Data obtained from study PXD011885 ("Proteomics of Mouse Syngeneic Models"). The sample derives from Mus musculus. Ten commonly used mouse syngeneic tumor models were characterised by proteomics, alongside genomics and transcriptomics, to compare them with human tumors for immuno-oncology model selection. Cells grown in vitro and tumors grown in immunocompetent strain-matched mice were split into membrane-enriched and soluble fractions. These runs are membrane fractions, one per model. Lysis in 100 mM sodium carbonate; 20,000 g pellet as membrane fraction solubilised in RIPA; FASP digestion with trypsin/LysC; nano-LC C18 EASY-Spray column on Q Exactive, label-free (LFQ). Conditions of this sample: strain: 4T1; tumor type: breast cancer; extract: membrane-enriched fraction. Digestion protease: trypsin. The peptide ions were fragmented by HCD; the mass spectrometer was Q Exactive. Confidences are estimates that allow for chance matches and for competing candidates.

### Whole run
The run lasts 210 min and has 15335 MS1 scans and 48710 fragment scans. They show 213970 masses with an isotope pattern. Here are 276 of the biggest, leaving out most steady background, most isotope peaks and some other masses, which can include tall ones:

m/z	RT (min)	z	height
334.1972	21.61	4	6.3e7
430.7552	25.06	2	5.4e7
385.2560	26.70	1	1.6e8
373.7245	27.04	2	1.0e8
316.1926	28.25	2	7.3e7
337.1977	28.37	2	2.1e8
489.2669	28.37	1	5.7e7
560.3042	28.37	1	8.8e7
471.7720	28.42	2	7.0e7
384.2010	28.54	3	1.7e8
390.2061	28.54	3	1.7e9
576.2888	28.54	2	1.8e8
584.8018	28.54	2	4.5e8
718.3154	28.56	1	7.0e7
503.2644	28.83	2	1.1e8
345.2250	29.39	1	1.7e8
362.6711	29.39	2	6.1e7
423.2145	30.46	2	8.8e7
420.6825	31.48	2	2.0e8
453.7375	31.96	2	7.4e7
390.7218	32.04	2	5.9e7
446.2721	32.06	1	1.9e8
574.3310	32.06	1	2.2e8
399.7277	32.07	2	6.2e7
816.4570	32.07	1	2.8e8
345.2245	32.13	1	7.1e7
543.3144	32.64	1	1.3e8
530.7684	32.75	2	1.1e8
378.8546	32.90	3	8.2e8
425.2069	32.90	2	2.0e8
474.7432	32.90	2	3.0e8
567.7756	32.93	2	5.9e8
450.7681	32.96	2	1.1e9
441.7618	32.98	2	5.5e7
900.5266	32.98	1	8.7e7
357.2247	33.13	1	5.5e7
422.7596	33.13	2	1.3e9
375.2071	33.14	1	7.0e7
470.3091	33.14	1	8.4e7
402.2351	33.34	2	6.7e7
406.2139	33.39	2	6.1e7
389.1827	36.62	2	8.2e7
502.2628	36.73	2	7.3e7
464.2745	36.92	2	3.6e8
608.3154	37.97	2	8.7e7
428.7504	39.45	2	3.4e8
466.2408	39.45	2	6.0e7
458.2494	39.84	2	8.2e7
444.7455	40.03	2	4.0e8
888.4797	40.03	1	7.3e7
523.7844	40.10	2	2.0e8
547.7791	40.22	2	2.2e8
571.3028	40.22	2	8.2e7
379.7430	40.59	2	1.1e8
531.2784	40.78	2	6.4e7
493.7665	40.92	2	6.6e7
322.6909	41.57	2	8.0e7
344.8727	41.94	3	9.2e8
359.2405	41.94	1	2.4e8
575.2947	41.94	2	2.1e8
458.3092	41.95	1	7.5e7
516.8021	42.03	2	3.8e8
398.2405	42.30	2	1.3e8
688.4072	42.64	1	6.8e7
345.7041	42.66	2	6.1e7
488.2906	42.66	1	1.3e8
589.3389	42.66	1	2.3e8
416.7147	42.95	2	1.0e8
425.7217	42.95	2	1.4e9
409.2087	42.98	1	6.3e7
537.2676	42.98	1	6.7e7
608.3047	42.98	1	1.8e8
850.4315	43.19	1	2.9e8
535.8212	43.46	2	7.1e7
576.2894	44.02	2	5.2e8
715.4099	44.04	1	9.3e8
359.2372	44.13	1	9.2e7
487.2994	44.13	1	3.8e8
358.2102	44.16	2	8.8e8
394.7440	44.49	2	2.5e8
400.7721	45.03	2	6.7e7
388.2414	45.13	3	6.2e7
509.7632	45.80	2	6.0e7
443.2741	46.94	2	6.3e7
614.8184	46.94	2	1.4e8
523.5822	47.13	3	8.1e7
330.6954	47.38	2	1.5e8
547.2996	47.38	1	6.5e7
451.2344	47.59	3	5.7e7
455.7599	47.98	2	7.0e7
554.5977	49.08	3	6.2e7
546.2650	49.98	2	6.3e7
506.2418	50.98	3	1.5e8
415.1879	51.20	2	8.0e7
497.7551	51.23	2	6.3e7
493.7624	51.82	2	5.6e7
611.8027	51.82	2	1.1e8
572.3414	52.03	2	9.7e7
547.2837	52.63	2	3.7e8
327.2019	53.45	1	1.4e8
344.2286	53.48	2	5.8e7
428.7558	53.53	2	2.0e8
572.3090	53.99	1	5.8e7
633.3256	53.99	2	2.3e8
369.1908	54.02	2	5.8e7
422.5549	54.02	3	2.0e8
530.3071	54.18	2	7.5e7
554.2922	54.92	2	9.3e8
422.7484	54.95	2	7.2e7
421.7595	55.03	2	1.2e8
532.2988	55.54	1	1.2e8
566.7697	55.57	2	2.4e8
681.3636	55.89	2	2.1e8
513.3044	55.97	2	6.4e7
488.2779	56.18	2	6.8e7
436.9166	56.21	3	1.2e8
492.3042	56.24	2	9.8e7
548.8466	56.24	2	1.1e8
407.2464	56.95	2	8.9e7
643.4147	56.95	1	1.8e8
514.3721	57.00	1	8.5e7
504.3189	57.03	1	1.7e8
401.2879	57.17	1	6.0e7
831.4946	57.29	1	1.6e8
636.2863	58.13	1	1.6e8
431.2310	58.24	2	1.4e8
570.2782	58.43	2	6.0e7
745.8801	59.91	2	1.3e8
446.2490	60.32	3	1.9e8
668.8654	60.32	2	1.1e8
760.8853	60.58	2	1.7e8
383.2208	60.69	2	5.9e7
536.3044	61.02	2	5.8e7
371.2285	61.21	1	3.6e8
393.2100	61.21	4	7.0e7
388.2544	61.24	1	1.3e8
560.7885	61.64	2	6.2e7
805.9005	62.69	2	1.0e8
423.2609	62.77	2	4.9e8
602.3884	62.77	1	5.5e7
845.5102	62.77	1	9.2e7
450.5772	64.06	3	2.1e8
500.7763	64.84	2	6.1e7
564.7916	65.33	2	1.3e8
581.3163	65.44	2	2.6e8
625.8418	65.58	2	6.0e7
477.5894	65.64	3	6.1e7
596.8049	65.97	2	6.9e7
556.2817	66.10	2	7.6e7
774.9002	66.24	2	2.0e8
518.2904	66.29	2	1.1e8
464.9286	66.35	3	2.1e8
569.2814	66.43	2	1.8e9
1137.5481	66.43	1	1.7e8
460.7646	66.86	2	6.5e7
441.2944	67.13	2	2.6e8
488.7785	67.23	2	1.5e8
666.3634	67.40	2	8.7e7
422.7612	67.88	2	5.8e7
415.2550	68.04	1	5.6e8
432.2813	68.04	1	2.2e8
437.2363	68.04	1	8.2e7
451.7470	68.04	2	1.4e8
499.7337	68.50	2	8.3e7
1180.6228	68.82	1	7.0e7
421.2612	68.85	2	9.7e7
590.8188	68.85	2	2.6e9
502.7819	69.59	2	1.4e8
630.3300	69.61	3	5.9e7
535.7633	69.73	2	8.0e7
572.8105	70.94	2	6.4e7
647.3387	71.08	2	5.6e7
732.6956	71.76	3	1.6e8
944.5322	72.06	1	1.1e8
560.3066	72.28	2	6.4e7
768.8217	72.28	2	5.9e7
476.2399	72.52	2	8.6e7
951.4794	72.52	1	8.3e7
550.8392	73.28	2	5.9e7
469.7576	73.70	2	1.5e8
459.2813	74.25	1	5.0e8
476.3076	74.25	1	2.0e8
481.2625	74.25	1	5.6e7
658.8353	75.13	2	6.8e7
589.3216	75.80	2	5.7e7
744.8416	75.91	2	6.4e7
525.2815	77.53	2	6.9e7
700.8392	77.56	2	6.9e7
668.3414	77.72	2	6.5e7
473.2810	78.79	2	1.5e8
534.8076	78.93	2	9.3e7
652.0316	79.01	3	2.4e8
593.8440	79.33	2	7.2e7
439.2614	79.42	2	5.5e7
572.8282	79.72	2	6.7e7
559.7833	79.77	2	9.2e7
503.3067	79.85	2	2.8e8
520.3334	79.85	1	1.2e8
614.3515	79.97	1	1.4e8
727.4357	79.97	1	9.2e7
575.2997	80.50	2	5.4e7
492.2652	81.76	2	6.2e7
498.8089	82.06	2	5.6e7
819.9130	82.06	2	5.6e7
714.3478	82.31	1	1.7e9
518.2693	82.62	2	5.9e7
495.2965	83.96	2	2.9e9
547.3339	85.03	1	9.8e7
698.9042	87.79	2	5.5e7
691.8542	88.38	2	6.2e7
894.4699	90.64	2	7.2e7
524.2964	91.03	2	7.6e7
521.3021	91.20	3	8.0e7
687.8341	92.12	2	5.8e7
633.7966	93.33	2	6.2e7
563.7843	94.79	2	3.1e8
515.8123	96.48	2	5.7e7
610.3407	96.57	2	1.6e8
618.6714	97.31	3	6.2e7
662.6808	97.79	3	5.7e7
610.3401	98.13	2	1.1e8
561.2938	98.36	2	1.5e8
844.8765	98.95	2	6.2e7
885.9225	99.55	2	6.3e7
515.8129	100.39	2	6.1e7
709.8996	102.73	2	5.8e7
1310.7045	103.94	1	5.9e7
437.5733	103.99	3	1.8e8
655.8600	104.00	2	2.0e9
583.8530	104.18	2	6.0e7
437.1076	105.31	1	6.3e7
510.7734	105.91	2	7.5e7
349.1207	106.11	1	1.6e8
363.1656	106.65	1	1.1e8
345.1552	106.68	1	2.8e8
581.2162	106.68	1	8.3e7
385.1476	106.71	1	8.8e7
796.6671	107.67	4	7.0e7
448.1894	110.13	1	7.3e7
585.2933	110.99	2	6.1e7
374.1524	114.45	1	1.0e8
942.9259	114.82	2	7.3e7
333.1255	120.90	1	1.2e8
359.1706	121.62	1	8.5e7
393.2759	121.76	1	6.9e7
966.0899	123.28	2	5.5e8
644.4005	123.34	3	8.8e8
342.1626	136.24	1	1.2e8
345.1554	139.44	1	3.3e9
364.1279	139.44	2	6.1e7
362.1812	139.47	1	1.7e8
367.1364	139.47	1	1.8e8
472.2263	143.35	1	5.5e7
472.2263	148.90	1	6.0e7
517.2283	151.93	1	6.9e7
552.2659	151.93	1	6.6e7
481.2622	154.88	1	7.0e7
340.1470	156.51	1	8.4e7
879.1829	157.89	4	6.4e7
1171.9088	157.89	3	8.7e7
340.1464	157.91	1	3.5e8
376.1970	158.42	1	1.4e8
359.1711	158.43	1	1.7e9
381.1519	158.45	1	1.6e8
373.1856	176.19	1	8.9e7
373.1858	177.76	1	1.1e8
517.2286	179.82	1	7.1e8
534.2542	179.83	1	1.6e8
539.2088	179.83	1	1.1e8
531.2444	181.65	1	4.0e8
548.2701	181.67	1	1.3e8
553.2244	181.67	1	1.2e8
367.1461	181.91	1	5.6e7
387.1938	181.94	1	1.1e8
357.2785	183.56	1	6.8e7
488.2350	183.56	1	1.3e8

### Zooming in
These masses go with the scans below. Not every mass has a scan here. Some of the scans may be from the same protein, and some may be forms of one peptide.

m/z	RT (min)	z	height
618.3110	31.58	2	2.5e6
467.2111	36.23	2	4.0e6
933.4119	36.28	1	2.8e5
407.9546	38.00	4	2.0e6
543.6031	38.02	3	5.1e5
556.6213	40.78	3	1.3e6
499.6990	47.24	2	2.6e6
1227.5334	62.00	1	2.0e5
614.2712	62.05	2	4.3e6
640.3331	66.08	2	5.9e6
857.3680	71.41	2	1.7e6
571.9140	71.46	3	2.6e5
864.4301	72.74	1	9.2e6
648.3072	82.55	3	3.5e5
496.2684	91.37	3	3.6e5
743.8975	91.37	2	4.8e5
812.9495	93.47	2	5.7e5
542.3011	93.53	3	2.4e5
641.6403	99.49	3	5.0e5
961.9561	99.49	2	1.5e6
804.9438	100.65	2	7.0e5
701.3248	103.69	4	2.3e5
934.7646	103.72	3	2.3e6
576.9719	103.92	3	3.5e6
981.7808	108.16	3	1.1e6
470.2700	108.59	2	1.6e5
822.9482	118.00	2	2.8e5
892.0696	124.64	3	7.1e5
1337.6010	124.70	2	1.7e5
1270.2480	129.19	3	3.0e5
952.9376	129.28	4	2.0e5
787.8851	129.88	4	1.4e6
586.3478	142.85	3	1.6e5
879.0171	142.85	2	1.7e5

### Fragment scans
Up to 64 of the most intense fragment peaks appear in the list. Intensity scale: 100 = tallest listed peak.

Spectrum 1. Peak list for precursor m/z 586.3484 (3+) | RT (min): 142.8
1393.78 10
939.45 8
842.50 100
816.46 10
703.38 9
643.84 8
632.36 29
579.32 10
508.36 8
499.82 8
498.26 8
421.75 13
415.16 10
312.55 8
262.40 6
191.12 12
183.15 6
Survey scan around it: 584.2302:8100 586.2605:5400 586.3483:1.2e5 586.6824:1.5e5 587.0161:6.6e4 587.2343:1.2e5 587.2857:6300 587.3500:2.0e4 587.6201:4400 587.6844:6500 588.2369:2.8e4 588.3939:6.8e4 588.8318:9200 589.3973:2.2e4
Explained peaks: {"a2": 191.12, "y8(2+)": 421.75, "int(PLAES)": 498.26, "y6": 632.36, "b7": 703.38, "b8": 816.46, "y8": 842.50}
Possible identities:
#1 AFGSILNLVPLAESVVK | 0.90
From: Thymidine kinase, cytosolic (Tk1, P04184)

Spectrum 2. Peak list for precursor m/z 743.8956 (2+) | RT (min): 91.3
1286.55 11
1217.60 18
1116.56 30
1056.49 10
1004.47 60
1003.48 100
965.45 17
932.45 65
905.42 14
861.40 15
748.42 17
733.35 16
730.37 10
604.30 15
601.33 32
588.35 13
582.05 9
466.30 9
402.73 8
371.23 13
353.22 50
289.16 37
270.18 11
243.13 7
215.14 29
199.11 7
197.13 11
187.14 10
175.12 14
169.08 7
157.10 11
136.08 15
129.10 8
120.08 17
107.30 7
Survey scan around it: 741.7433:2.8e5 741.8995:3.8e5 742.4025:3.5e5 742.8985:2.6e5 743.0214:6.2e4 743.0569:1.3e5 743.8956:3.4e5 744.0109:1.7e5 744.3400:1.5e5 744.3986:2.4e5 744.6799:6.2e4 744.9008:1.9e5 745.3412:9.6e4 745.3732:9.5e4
Explained peaks: {"a2": 129.10, "b2": 157.10, "y1": 175.12, "int(IT-CO)": 187.14, "int(IT-H2O)": 197.13, "int(IT)": 215.14, "int(EL)": 243.13, "b3": 270.18, "y2": 289.16, "b4-H2O": 353.22, "b4": 371.23, "b5-H2O": 466.30, "y5": 604.30, "y6": 733.35, "y7": 861.40, "y8": 932.45, "y9": 1003.48, "y10": 1116.56, "y11": 1217.60}
Possible identities:
#1 GVITIAAQELSDNR | 0.99
From: Copine-2 (Cpne2, P59108)

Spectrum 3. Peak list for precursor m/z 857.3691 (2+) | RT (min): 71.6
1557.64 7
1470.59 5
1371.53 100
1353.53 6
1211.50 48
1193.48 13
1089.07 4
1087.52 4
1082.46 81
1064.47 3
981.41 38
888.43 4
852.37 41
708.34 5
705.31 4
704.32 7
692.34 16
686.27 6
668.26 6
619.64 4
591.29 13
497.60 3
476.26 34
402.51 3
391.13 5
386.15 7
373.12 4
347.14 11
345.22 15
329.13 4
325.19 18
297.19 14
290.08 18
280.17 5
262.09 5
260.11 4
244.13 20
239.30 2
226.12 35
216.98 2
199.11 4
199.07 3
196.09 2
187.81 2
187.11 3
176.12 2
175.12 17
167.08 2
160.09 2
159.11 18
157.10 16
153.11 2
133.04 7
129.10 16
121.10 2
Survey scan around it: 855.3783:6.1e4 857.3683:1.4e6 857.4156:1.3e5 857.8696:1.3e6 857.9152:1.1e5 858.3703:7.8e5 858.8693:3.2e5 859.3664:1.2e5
Explained peaks: {"a2": 129.10, "imm(C(cam))": 133.04, "b2": 157.10, "int(VS-CO)": 159.11, "y1": 175.12, "int(VS)": 187.11, "b3-H2O": 226.12, "b3": 244.13, "int(VC(+57.02))": 260.11, "int(C(+57.02)T)": 262.09, "int(C(+57.02)E)": 290.08, "b4-H2O": 325.19, "int(SVC(+57.02)-H2O)": 329.13, "y3": 345.22, "int(SVC(+57.02))": 347.14, "int(C(+57.02)ET)": 391.13, "y4": 476.26, "y5": 591.29, "y11(2+)": 686.27, "y6": 692.34, "y7": 852.37, "y8": 981.41, "y9": 1082.46, "y10-H2O": 1193.48, "y10": 1211.50, "y11-H2O": 1353.53, "y11": 1371.53, "y12": 1470.59, "y13": 1557.64}
Possible identities:
#1 GVSVC(+57.02)ETEC(+57.02)TDMGLR | 0.99
From: Mitochondrial amidoxime reducing component 2 (Mtarc2, Q922Q1)

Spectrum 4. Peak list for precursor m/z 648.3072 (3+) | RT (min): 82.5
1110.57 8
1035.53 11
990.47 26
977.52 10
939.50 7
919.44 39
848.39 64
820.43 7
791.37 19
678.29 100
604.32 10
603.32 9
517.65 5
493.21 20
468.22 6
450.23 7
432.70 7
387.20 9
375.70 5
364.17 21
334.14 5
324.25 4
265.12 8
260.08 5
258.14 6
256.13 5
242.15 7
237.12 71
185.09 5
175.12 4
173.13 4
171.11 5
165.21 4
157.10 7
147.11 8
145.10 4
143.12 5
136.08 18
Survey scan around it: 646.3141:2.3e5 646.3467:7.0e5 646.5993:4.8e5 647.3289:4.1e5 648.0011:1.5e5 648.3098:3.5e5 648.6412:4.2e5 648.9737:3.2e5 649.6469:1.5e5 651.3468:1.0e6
Explained peaks: {"imm(Y)": 136.08, "int(IG-CO)": 143.12, "y1": 147.11, "int(GV)": 157.10, "int(IG)": 171.11, "a2": 237.12, "int(AGL)": 242.15, "int(SIG)": 258.14, "b2": 265.12, "b3-H2O": 334.14, "y3": 364.17, "y4": 493.21, "b6-H2O": 603.32, "y6": 678.29, "y7": 791.37, "y8": 848.39, "y10": 990.47}
Possible identities:
#1 TYSIGVC(+57.02)TAAAGLGQEGC(+57.02)K | 0.99
From: Cation-independent mannose-6-phosphate receptor (Igf2r, Q07113)

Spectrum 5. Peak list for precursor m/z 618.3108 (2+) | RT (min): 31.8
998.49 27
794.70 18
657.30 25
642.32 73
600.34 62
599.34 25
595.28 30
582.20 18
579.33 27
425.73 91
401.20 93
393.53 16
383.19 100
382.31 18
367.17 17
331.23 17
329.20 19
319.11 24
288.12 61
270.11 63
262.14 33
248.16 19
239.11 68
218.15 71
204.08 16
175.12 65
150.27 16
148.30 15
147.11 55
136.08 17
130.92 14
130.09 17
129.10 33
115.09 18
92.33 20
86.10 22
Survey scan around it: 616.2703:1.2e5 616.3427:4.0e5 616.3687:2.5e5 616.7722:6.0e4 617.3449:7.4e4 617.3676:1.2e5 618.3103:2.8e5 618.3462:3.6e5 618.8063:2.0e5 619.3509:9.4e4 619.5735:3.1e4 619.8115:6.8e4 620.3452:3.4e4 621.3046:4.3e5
Explained peaks: no ion series assigned
Possible identities: none found

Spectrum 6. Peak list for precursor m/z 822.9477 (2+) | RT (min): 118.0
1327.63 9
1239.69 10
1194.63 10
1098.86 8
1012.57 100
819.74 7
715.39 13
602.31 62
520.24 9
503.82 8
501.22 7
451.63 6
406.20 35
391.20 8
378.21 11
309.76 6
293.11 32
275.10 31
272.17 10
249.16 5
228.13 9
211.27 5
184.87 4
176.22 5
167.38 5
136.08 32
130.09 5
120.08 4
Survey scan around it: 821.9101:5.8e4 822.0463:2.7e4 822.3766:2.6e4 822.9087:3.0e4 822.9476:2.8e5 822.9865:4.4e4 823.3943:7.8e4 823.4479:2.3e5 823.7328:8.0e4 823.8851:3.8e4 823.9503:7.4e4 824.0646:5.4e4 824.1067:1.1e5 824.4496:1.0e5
Explained peaks: {"y1-NH3": 130.09, "imm(Y)": 136.08, "int(IN)": 228.13, "b2-H2O": 275.10, "b2": 293.11, "a3": 378.21, "int(YIN)": 391.20, "b3": 406.20, "b4": 520.24, "y6": 602.31, "y7": 715.39, "y10": 1012.57, "y12": 1239.69}
Possible identities:
#1 (+42.01)-SYINLPTVLPSSPSK | 0.90
From: Thymidine kinase, cytosolic (Tk1, P04184)

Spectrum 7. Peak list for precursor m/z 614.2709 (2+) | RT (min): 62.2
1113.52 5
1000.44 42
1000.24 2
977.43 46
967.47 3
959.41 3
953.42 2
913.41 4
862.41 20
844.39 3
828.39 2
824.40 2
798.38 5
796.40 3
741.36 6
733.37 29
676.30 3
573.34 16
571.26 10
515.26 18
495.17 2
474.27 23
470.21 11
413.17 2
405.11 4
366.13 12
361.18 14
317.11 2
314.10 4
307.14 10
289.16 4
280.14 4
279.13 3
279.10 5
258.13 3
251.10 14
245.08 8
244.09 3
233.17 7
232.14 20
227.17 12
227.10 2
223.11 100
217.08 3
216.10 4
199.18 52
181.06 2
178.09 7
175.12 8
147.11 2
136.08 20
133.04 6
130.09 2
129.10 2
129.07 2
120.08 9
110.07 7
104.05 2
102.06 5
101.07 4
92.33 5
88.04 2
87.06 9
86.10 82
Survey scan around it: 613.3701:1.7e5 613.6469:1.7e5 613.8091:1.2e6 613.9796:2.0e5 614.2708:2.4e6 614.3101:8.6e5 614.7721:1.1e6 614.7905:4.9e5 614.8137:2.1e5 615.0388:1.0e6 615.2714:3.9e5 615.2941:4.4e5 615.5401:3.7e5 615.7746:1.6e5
Explained peaks: {"imm(L/I)": 86.10, "imm(D)": 88.04, "imm(E)": 102.06, "imm(C(cam))": 133.04, "imm(Y)": 136.08, "y1": 175.12, "int(DE-CO)": 217.08, "a2": 223.11, "y2": 232.14, "int(DE)": 245.08, "b2": 251.10, "int(YD)": 279.10, "y3": 361.18, "b3": 366.13, "int(DEC(+57.02))": 405.11, "y4": 474.27, "b4": 495.17, "y5": 573.34, "y6": 733.37, "y7-H2O": 844.39, "y7": 862.41, "y8": 977.43}
Possible identities:
#1 SYDEC(+57.02)VLEGR | 0.99
From: Cation-independent mannose-6-phosphate receptor (Igf2r, Q07113)
Likely also present: IISDNLTYC(+57.02)K, charge 2, m/z 613.81; its peaks: y1 147.11, b2 227.17, y2 307.14, y3 470.21, y4 571.26, y6 798.38, y7 913.41, y8 1000.44, y9 1113.52

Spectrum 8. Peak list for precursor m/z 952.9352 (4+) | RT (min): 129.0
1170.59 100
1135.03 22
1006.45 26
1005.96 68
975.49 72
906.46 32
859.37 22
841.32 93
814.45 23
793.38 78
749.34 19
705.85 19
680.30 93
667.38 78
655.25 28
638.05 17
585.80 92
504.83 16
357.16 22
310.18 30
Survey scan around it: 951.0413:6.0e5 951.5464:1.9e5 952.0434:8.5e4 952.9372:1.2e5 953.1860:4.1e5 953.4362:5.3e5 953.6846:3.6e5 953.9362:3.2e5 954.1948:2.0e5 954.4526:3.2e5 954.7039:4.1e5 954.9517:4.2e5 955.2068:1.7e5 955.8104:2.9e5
Explained peaks: {"y2": 310.18, "int(PC(+57.02)V)": 357.16, "y9(2+)": 585.80, "int(PPETDD)": 655.25, "y5": 667.38, "b6": 680.30, "b7": 793.38, "y6": 814.45, "b8": 906.46, "b9-H2O": 975.49, "y17(2+)": 1005.96, "y9": 1170.59}
Possible identities:
#1 HQDEAVILSYVNGDPC(+57.02)PPETDDGEPC(+57.02)VFPFIYK | 0.90
From: Cation-independent mannose-6-phosphate receptor (Igf2r, Q07113)

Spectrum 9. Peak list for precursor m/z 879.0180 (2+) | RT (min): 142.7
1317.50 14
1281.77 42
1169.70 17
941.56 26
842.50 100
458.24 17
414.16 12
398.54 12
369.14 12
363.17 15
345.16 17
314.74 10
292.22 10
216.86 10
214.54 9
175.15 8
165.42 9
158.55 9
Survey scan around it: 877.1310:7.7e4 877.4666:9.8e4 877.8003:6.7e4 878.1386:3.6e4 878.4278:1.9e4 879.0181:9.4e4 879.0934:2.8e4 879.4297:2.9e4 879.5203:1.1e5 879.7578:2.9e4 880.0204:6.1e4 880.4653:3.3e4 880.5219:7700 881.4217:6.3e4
Explained peaks: {"b4-H2O": 345.16, "b4": 363.17, "b5-H2O": 458.24, "y8": 842.50, "y9": 941.56, "y12": 1281.77}
Possible identities:
#1 AFGSILNLVPLAESVVK | 0.90
From: Thymidine kinase, cytosolic (Tk1, P04184)

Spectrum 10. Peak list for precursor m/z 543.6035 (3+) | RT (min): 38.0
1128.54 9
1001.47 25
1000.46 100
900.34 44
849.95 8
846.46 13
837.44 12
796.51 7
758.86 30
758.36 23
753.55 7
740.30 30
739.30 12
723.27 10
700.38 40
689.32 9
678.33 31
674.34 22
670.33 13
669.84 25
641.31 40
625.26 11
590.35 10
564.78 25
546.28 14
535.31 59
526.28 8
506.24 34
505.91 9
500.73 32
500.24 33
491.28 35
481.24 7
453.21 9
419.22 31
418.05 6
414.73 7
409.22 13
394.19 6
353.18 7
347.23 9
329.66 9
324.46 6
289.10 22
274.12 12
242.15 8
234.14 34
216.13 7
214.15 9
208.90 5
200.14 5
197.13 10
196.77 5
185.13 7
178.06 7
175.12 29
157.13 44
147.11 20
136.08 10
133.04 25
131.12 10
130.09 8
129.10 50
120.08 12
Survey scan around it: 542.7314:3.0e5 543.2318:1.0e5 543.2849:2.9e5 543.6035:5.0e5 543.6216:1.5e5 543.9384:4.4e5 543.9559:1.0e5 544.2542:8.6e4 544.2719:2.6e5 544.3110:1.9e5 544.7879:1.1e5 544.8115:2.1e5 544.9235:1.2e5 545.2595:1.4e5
Explained peaks: {"imm(F)": 120.08, "imm(C(cam))": 133.04, "y1": 175.12, "b2": 274.12, "y3": 409.22, "y8(2+)": 500.73, "y12(3+)": 505.91, "y4": 546.28, "y9(2+)": 564.78, "y11-NH3(2+)": 669.84, "y5": 674.34, "y11(2+)": 678.33, "y12(2+)": 758.36, "y12(2+) 13C": 758.86, "y8": 1000.46, "y9": 1128.54}
Possible identities:
#1 IC(+57.02)QVKPNDQHFSR | 0.99
From: Cation-independent mannose-6-phosphate receptor (Igf2r, Q07113)

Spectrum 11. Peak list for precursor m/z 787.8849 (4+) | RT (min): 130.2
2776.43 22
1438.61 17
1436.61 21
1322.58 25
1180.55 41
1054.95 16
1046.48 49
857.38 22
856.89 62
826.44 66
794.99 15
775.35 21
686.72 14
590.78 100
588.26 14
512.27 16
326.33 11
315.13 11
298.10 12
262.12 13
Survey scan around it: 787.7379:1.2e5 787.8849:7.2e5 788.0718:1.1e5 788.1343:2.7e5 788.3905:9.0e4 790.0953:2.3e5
Explained peaks: {"int(FN)": 262.12, "y10(2+)": 588.26, "y13(2+)": 775.35, "b8": 826.44, "y14(2+)": 856.89, "y9": 1046.48, "y11": 1322.58, "y12": 1436.61}
Possible identities:
#1 VTGPPIFNPVAN(+0.98)EVYLNFESSTHC(+57.02)LADR | 0.50
#2 VTGPPIFNPVANEVYLNFESSTHC(+57.02)LADR at M+1 | 0.30
#3 VTGPPIFN(+0.98)PVANEVYLNFESSTHC(+57.02)LADR | 0.05
Either deamidation, or the instrument picked a heavier isotope.
From: Cation-independent mannose-6-phosphate receptor (Igf2r, Q07113)

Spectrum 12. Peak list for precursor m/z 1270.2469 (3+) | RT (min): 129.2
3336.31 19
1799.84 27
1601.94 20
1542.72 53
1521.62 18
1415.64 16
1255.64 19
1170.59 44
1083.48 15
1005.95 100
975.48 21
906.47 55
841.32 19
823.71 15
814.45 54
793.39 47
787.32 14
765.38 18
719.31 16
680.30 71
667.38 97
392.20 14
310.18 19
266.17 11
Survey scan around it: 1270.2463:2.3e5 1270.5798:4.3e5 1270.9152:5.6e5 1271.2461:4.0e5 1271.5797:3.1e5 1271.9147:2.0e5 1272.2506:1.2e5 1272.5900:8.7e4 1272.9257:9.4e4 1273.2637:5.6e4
Same neutral mass as scan 8, in a different charge state and at about the same time. Recurring here: that scan's b6, b7, b8, y2, y5, y6, y9 and y17(2+).
Explained peaks: {"y2": 310.18, "y5": 667.38, "b6": 680.30, "b7": 793.39, "y6": 814.45, "b8": 906.47, "b9-H2O": 975.48, "y17(2+)": 1005.95, "y9": 1170.59, "b11": 1255.64}
Possible identities:
#1 HQDEAVILSYVNGDPC(+57.02)PPETDDGEPC(+57.02)VFPFIYK | 0.90
From: Cation-independent mannose-6-phosphate receptor (Igf2r, Q07113)

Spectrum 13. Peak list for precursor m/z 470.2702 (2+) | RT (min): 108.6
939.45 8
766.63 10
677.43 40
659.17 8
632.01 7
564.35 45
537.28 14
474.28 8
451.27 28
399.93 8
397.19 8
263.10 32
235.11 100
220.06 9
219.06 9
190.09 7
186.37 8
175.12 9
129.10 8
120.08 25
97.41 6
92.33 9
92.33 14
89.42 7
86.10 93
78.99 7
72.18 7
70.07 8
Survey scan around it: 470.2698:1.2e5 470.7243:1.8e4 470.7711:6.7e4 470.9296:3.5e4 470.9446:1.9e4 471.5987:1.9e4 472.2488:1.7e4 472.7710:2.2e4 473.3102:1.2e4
Explained peaks: {"imm(L/I)": 86.10, "imm(F)": 120.08, "y1": 175.12, "a2": 235.11, "b2": 263.10, "y3": 451.27, "y4": 564.35, "y5": 677.43}
Possible identities:
#1 DFLLYLR | 0.99
From: N-acetyllactosaminide beta-1,3-N-acetylglucosaminyltransferase 2 (B3GNT2, Q9Z222)

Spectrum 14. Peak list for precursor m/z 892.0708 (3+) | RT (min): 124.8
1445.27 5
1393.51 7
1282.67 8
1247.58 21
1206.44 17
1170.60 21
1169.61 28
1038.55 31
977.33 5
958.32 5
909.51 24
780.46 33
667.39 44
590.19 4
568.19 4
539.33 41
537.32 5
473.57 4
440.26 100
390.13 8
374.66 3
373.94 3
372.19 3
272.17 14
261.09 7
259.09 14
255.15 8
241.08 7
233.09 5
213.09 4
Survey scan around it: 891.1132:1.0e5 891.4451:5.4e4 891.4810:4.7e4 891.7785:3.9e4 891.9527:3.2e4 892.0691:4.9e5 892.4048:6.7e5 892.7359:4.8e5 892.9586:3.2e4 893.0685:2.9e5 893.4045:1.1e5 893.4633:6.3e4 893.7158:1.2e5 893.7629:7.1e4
Explained peaks: {"int(ME-CO)": 233.09, "b2-H2O": 241.08, "y2-NH3": 255.15, "b2": 259.09, "int(ME)": 261.09, "y2": 272.17, "int(MEE)": 390.13, "y4": 440.26, "y5": 539.33, "y6": 667.39, "y7": 780.46, "y8": 909.51, "b8-H2O": 958.32, "y9": 1038.55, "y10": 1169.61, "b10": 1206.44, "y11": 1282.67}
Possible identities:
#1 EEETDENETEWLMEEIQVPAPR | 0.99
From: Cation-independent mannose-6-phosphate receptor (Igf2r, Q07113)

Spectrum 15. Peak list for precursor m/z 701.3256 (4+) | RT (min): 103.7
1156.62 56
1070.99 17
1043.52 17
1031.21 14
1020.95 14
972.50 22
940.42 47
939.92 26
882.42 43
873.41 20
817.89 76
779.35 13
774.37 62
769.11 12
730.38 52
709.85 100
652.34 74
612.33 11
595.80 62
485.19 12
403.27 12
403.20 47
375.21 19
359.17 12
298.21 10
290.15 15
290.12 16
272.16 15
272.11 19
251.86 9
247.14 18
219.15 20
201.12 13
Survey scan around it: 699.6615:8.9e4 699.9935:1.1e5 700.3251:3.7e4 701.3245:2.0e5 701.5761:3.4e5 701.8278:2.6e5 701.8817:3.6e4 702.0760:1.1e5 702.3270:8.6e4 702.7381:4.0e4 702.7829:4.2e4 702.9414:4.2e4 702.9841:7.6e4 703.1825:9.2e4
Explained peaks: {"int(VF-CO)": 219.15, "int(VF)": 247.14, "b3-H2O": 272.11, "int(SAI)": 272.16, "b3": 290.12, "y2": 290.15, "a4": 375.21, "b4": 403.20, "y10(2+)": 595.80, "y11(2+)": 652.34, "y12(2+)": 709.85, "y13(2+)": 774.37, "y14(2+)": 817.89, "y15-H2O(2+)": 873.41, "y15(2+)": 882.42, "y16(2+)": 939.92, "y16(2+) 13C": 940.42}
Possible identities:
#1 MSAIIFTC(+57.02)DESEDIGRPQVFSEDR | 0.90
From: Cation-independent mannose-6-phosphate receptor (Igf2r, Q07113)

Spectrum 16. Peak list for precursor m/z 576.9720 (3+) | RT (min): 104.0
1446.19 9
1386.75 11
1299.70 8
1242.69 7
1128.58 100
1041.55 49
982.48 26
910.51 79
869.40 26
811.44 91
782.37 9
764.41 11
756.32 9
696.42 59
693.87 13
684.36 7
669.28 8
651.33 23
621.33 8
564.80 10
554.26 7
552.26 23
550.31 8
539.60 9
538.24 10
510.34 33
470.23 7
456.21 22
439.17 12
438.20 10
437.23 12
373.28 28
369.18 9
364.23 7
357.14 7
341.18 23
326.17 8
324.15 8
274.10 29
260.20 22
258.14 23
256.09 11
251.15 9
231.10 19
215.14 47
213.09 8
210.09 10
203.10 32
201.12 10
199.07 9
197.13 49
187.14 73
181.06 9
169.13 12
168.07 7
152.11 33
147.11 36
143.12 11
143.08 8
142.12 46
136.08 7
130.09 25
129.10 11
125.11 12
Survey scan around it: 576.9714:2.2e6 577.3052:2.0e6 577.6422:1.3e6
Explained peaks: {"y1-H2O": 129.10, "y1-NH3": 130.09, "y1": 147.11, "y3(2+)": 187.14, "b2-H2O": 197.13, "int(LS)": 201.12, "int(TE-CO)": 203.10, "int(TE-H2O)": 213.09, "b2": 215.14, "int(TE)": 231.10, "int(HL)": 251.15, "int(ESG-H2O)": 256.09, "int(SGL)": 258.14, "y2": 260.20, "int(ESG)": 274.10, "int(WH)": 324.15, "b3-H2O": 326.17, "int(HLI)": 364.23, "y3": 373.28, "int(WHL)": 437.23, "int(DWH)": 439.17, "b5-H2O": 470.23, "y4": 510.34, "int(VDWH)": 538.24, "int(DWHL)": 552.26, "y9(2+)": 564.80, "y10(2+)": 621.33, "y12-H2O(2+)": 684.36, "y5": 696.42, "y6": 811.44, "y7": 910.51, "y8": 1041.55, "y9": 1128.58}
Possible identities:
#1 LTESGLSMVDWHLIK | 0.99
From: Heme A synthase COX15 (Cox15, Q8BJ03)

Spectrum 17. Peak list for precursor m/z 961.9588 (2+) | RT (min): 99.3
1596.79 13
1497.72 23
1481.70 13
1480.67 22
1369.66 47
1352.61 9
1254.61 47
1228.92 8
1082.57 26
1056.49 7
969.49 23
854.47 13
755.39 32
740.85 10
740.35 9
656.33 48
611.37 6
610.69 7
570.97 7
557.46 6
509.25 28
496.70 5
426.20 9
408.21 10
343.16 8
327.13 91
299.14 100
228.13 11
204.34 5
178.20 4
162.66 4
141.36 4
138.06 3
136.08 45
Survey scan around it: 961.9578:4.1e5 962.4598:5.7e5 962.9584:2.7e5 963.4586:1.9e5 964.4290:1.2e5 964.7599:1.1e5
Explained peaks: {"imm(Y)": 136.08, "int(VQ)": 228.13, "a2": 299.14, "b2": 327.13, "int(VQD)": 343.16, "y4": 408.21, "b3": 426.20, "y5": 509.25, "y6": 656.33, "y14-H2O(2+)": 740.35, "y14-NH3(2+)": 740.85, "y7": 755.39, "y8": 854.47, "y9": 969.49, "y10": 1082.57, "y12": 1254.61, "y13-NH3": 1352.61, "y13": 1369.66, "y14-NH3": 1480.67, "y14": 1497.72, "y15": 1596.79}
Possible identities:
#1 YYVQDGDLDVVFTSSSK | 0.99
From: Cation-independent mannose-6-phosphate receptor (Igf2r, Q07113)

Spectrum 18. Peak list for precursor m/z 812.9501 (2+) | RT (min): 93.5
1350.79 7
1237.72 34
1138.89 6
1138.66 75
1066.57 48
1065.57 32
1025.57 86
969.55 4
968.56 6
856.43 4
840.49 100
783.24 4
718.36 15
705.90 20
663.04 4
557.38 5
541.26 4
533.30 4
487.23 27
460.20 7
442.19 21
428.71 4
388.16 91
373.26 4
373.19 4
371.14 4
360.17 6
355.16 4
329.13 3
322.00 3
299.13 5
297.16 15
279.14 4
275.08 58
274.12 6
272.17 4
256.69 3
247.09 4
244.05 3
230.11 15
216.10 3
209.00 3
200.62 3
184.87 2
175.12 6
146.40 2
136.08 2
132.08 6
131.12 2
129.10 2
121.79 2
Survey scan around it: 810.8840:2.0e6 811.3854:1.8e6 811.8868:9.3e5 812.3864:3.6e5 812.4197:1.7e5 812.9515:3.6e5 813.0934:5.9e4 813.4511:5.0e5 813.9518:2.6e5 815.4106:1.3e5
Explained peaks: {"y1": 175.12, "a2": 247.09, "int(C(+57.02)L)": 274.12, "b2": 275.08, "int(PGEA)": 355.16, "a3": 360.17, "b3-NH3": 371.14, "int(C(+57.02)LV)": 373.19, "y3": 373.26, "b3": 388.16, "b4": 487.23, "y5": 557.38, "y8": 840.49, "y9": 968.56, "y10": 1025.57, "y11": 1138.66, "y12": 1237.72, "y13": 1350.79}
Possible identities:
#1 NC(+57.02)LVLGQPGEALVVR | 0.99
From: Thymidine kinase, cytosolic (Tk1, P04184)

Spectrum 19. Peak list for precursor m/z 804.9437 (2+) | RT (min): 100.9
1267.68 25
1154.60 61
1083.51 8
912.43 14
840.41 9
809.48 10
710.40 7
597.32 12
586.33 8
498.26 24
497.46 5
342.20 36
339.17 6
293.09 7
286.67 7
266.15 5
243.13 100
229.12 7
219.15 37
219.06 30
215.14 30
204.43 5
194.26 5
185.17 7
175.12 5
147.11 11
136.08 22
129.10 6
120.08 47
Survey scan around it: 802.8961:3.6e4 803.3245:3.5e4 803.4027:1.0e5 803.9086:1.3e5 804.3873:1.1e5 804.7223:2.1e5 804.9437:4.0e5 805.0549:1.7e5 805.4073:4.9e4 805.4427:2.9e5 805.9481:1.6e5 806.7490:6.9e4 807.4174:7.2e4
Explained peaks: {"y1-H2O": 129.10, "imm(Y)": 136.08, "y1": 147.11, "a2": 215.14, "int(EV)": 229.12, "b2": 243.13, "b3": 342.20, "y4": 498.26, "y5": 597.32, "y6": 710.40, "y7": 809.48, "y10": 1154.60, "y11": 1267.68}
Possible identities:
#1 LEVIDETVIVTYSK | 0.99
From: Cation-independent mannose-6-phosphate receptor (Igf2r, Q07113)

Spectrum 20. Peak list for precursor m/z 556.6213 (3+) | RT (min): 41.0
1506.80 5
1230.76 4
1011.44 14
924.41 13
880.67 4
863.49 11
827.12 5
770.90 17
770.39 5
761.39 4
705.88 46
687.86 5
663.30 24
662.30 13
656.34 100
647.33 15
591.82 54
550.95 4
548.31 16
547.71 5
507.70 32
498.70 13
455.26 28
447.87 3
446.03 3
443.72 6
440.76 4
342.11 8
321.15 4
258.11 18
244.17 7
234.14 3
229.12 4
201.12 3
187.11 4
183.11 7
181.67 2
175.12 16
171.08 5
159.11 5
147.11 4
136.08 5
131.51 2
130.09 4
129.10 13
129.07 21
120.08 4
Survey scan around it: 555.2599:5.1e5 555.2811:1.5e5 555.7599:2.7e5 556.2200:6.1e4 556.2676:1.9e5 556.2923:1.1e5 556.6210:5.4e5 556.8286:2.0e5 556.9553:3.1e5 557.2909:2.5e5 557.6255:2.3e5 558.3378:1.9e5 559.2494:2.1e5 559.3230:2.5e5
Explained peaks: {"b2": 129.07, "y1": 175.12, "int(EV-CO)": 201.12, "int(EV)": 229.12, "b3": 258.11, "y7(2+)": 440.76, "y9(2+)": 548.31, "prec-NH3(3+)": 550.95, "y10(2+)": 591.82, "y11-H2O(2+)": 647.33, "y11(2+)": 656.34, "y12(2+)": 705.88, "y13-H2O(2+)": 761.39, "y13(2+)": 770.39, "y7-NH3": 863.49}
Possible identities:
#1 GAEVESSQPLRNPQR | 0.99
From: Cation-independent mannose-6-phosphate receptor (Igf2r, Q07113)

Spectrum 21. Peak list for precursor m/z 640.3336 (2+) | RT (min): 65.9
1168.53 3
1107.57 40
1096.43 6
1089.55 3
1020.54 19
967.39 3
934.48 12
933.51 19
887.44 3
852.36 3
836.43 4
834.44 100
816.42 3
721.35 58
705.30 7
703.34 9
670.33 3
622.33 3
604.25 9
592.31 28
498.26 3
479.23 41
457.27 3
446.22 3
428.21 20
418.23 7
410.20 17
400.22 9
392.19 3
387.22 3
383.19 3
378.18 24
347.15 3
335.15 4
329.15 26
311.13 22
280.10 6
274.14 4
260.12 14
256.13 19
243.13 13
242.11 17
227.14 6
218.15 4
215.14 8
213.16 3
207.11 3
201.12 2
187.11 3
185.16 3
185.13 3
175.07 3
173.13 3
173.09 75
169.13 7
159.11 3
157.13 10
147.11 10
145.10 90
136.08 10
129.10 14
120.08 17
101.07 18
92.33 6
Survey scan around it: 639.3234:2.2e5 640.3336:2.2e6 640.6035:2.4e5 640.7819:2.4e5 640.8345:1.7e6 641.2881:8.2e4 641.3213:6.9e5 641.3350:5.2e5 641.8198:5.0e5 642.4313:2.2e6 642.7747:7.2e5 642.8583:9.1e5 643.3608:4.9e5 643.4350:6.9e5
Explained peaks: {"y1-H2O": 129.10, "a2": 145.10, "y1": 147.11, "int(SV-CO)": 159.11, "b2": 173.09, "int(SS)": 175.07, "int(VI-CO)": 185.16, "int(SV)": 187.11, "y2-NH3": 201.12, "int(VI)": 213.16, "int(LT)": 215.14, "y2": 218.15, "b3-H2O": 242.11, "int(IE)": 243.13, "int(SSV-H2O)": 256.13, "b3": 260.12, "int(SSV)": 274.14, "b4-H2O": 329.15, "b4": 347.15, "y3": 378.18, "int(SSVI)": 387.22, "a5": 418.23, "b5-H2O": 428.21, "b5": 446.22, "int(IELT)": 457.27, "y4": 479.23, "y5": 592.31, "b7-H2O": 670.33, "y6-H2O": 703.34, "y6": 721.35, "y7-H2O": 816.42, "y7": 834.44, "y8": 933.51, "y9": 1020.54, "y10-H2O": 1089.55, "y10": 1107.57}
Possible identities:
#1 TASSVIELTC(+57.02)AK | 0.99
From: Cation-independent mannose-6-phosphate receptor (Igf2r, Q07113)
Likely also present: ALEDFTGPDC(+57.02)R, charge 2, m/z 640.78; its peaks: b2 185.13, y2 335.15, y5 604.25, y6 705.30, y7 852.36, y8 967.39

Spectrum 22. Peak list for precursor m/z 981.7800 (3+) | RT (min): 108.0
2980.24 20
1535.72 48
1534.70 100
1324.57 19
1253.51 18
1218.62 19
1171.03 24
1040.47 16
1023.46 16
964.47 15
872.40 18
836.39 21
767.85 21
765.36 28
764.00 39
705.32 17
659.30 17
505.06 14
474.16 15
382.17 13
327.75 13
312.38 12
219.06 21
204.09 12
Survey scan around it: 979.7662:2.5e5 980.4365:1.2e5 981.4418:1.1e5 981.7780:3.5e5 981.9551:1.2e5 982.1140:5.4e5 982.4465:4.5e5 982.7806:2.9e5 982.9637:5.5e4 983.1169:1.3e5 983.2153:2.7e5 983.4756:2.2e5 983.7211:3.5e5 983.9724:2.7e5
Explained peaks: {"b4-NH3": 474.16, "b11(2+)": 705.32, "y6": 765.36, "y13(2+)": 767.85, "y7": 836.39, "y8": 964.47, "y17(2+)": 1023.46, "y10": 1253.51, "y11": 1324.57, "y13": 1534.70}
Possible identities:
#1 QTC(+57.02)TLFFSWHTPLAC(+57.02)EQATEC(+57.02)TVR | 0.90
From: Cation-independent mannose-6-phosphate receptor (Igf2r, Q07113)

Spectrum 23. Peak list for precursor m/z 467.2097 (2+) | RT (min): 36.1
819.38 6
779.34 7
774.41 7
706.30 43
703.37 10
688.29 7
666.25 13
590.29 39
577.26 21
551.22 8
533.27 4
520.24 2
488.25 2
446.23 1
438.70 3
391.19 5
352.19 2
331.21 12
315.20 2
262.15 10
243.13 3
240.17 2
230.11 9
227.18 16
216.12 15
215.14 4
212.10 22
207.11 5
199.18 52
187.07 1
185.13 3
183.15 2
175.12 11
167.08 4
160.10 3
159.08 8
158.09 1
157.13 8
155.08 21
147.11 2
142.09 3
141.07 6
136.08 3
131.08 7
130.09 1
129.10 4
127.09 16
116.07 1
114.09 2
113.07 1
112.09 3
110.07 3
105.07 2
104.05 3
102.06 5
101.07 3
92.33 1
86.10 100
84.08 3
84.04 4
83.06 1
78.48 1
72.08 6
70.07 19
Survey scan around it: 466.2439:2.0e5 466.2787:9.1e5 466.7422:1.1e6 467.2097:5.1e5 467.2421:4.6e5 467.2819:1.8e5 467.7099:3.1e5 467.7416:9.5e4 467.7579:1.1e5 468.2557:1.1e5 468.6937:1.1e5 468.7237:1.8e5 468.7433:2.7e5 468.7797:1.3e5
Explained peaks: {"imm(P)": 70.07, "imm(E-H2O)": 84.04, "imm(L/I)": 86.10, "imm(E)": 102.06, "imm(R-NH3)": 112.09, "a2": 127.09, "b2": 155.08, "y1-NH3": 158.09, "y1": 175.12, "a3": 240.17, "y3": 391.19, "y7(2+)": 438.70, "y4": 551.22, "y5": 666.25, "y6": 779.34}
Possible identities:
#1 GPLDC(+57.02)SER | 0.99
From: Cation-independent mannose-6-phosphate receptor (Igf2r, Q07113)
Likely also present: LLEGEESR, charge 2, m/z 466.74; its peaks: b2 227.18, y2 262.15, y4 520.24, y5 577.26, y6 706.30, y7 819.38

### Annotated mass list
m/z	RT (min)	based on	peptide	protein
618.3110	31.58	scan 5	unassigned	-
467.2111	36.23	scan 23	GPLDC(+57.02)SER	Igf2r
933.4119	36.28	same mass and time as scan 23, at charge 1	GPLDC(+57.02)SER	Igf2r
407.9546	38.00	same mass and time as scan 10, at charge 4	IC(+57.02)QVKPNDQHFSR	Igf2r
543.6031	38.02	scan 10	IC(+57.02)QVKPNDQHFSR	Igf2r
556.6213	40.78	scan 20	GAEVESSQPLRNPQR	Igf2r
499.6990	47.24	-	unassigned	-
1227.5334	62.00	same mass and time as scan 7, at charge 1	SYDEC(+57.02)VLEGR	Igf2r
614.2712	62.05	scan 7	SYDEC(+57.02)VLEGR	Igf2r
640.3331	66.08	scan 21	TASSVIELTC(+57.02)AK	Igf2r
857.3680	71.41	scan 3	GVSVC(+57.02)ETEC(+57.02)TDMGLR	Mtarc2
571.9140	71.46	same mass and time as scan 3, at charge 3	GVSVC(+57.02)ETEC(+57.02)TDMGLR	Mtarc2
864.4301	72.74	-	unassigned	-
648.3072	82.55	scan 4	TYSIGVC(+57.02)TAAAGLGQEGC(+57.02)K	Igf2r
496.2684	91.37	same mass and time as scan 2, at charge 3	GVITIAAQELSDNR	Cpne2
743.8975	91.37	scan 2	GVITIAAQELSDNR	Cpne2
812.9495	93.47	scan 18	NC(+57.02)LVLGQPGEALVVR	Tk1
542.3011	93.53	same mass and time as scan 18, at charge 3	NC(+57.02)LVLGQPGEALVVR	Tk1
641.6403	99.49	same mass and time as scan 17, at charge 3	YYVQDGDLDVVFTSSSK	Igf2r
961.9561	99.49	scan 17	YYVQDGDLDVVFTSSSK	Igf2r
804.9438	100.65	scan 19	LEVIDETVIVTYSK	Igf2r
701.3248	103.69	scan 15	MSAIIFTC(+57.02)DESEDIGRPQVFSEDR	Igf2r
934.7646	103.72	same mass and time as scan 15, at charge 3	MSAIIFTC(+57.02)DESEDIGRPQVFSEDR	Igf2r
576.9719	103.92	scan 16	LTESGLSMVDWHLIK	Cox15
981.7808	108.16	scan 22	QTC(+57.02)TLFFSWHTPLAC(+57.02)EQATEC(+57.02)TVR	Igf2r
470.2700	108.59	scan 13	DFLLYLR	B3GNT2
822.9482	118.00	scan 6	(+42.01)-SYINLPTVLPSSPSK	Tk1
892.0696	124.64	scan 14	EEETDENETEWLMEEIQVPAPR	Igf2r
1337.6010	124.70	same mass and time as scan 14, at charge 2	EEETDENETEWLMEEIQVPAPR	Igf2r
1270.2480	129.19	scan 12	HQDEAVILSYVNGDPC(+57.02)PPETDDGEPC(+57.02)VFPFIYK	Igf2r
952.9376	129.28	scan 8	HQDEAVILSYVNGDPC(+57.02)PPETDDGEPC(+57.02)VFPFIYK	Igf2r
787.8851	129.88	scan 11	VTGPPIFNPVAN(+0.98)EVYLNFESSTHC(+57.02)LADR (uncertain)	Igf2r
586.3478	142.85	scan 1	AFGSILNLVPLAESVVK	Tk1
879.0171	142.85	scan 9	AFGSILNLVPLAESVVK	Tk1

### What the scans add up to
- Scans 1, 6, 9 and 18: 3 peptides of Thymidine kinase, cytosolic (Tk1, P04184). These scans cover residues 2-16, 132-148 and 204-218 of its 233 residues.
- Scans 4, 7, 8, 10, 11, 12, 14, 15, 17, 19, 20, 21, 22 and 23: 13 peptides of Cation-independent mannose-6-phosphate receptor (Igf2r, Q07113). These scans cover residues 1625-1648, 1720-1747, 1826-1844, 1871-1903, 1906-1915, 1943-1966, 2028-2035, 2058-2071, 2080-2091, 2186-2198, 2208-2224, 2349-2370 and 2418-2432 of its 2483 residues.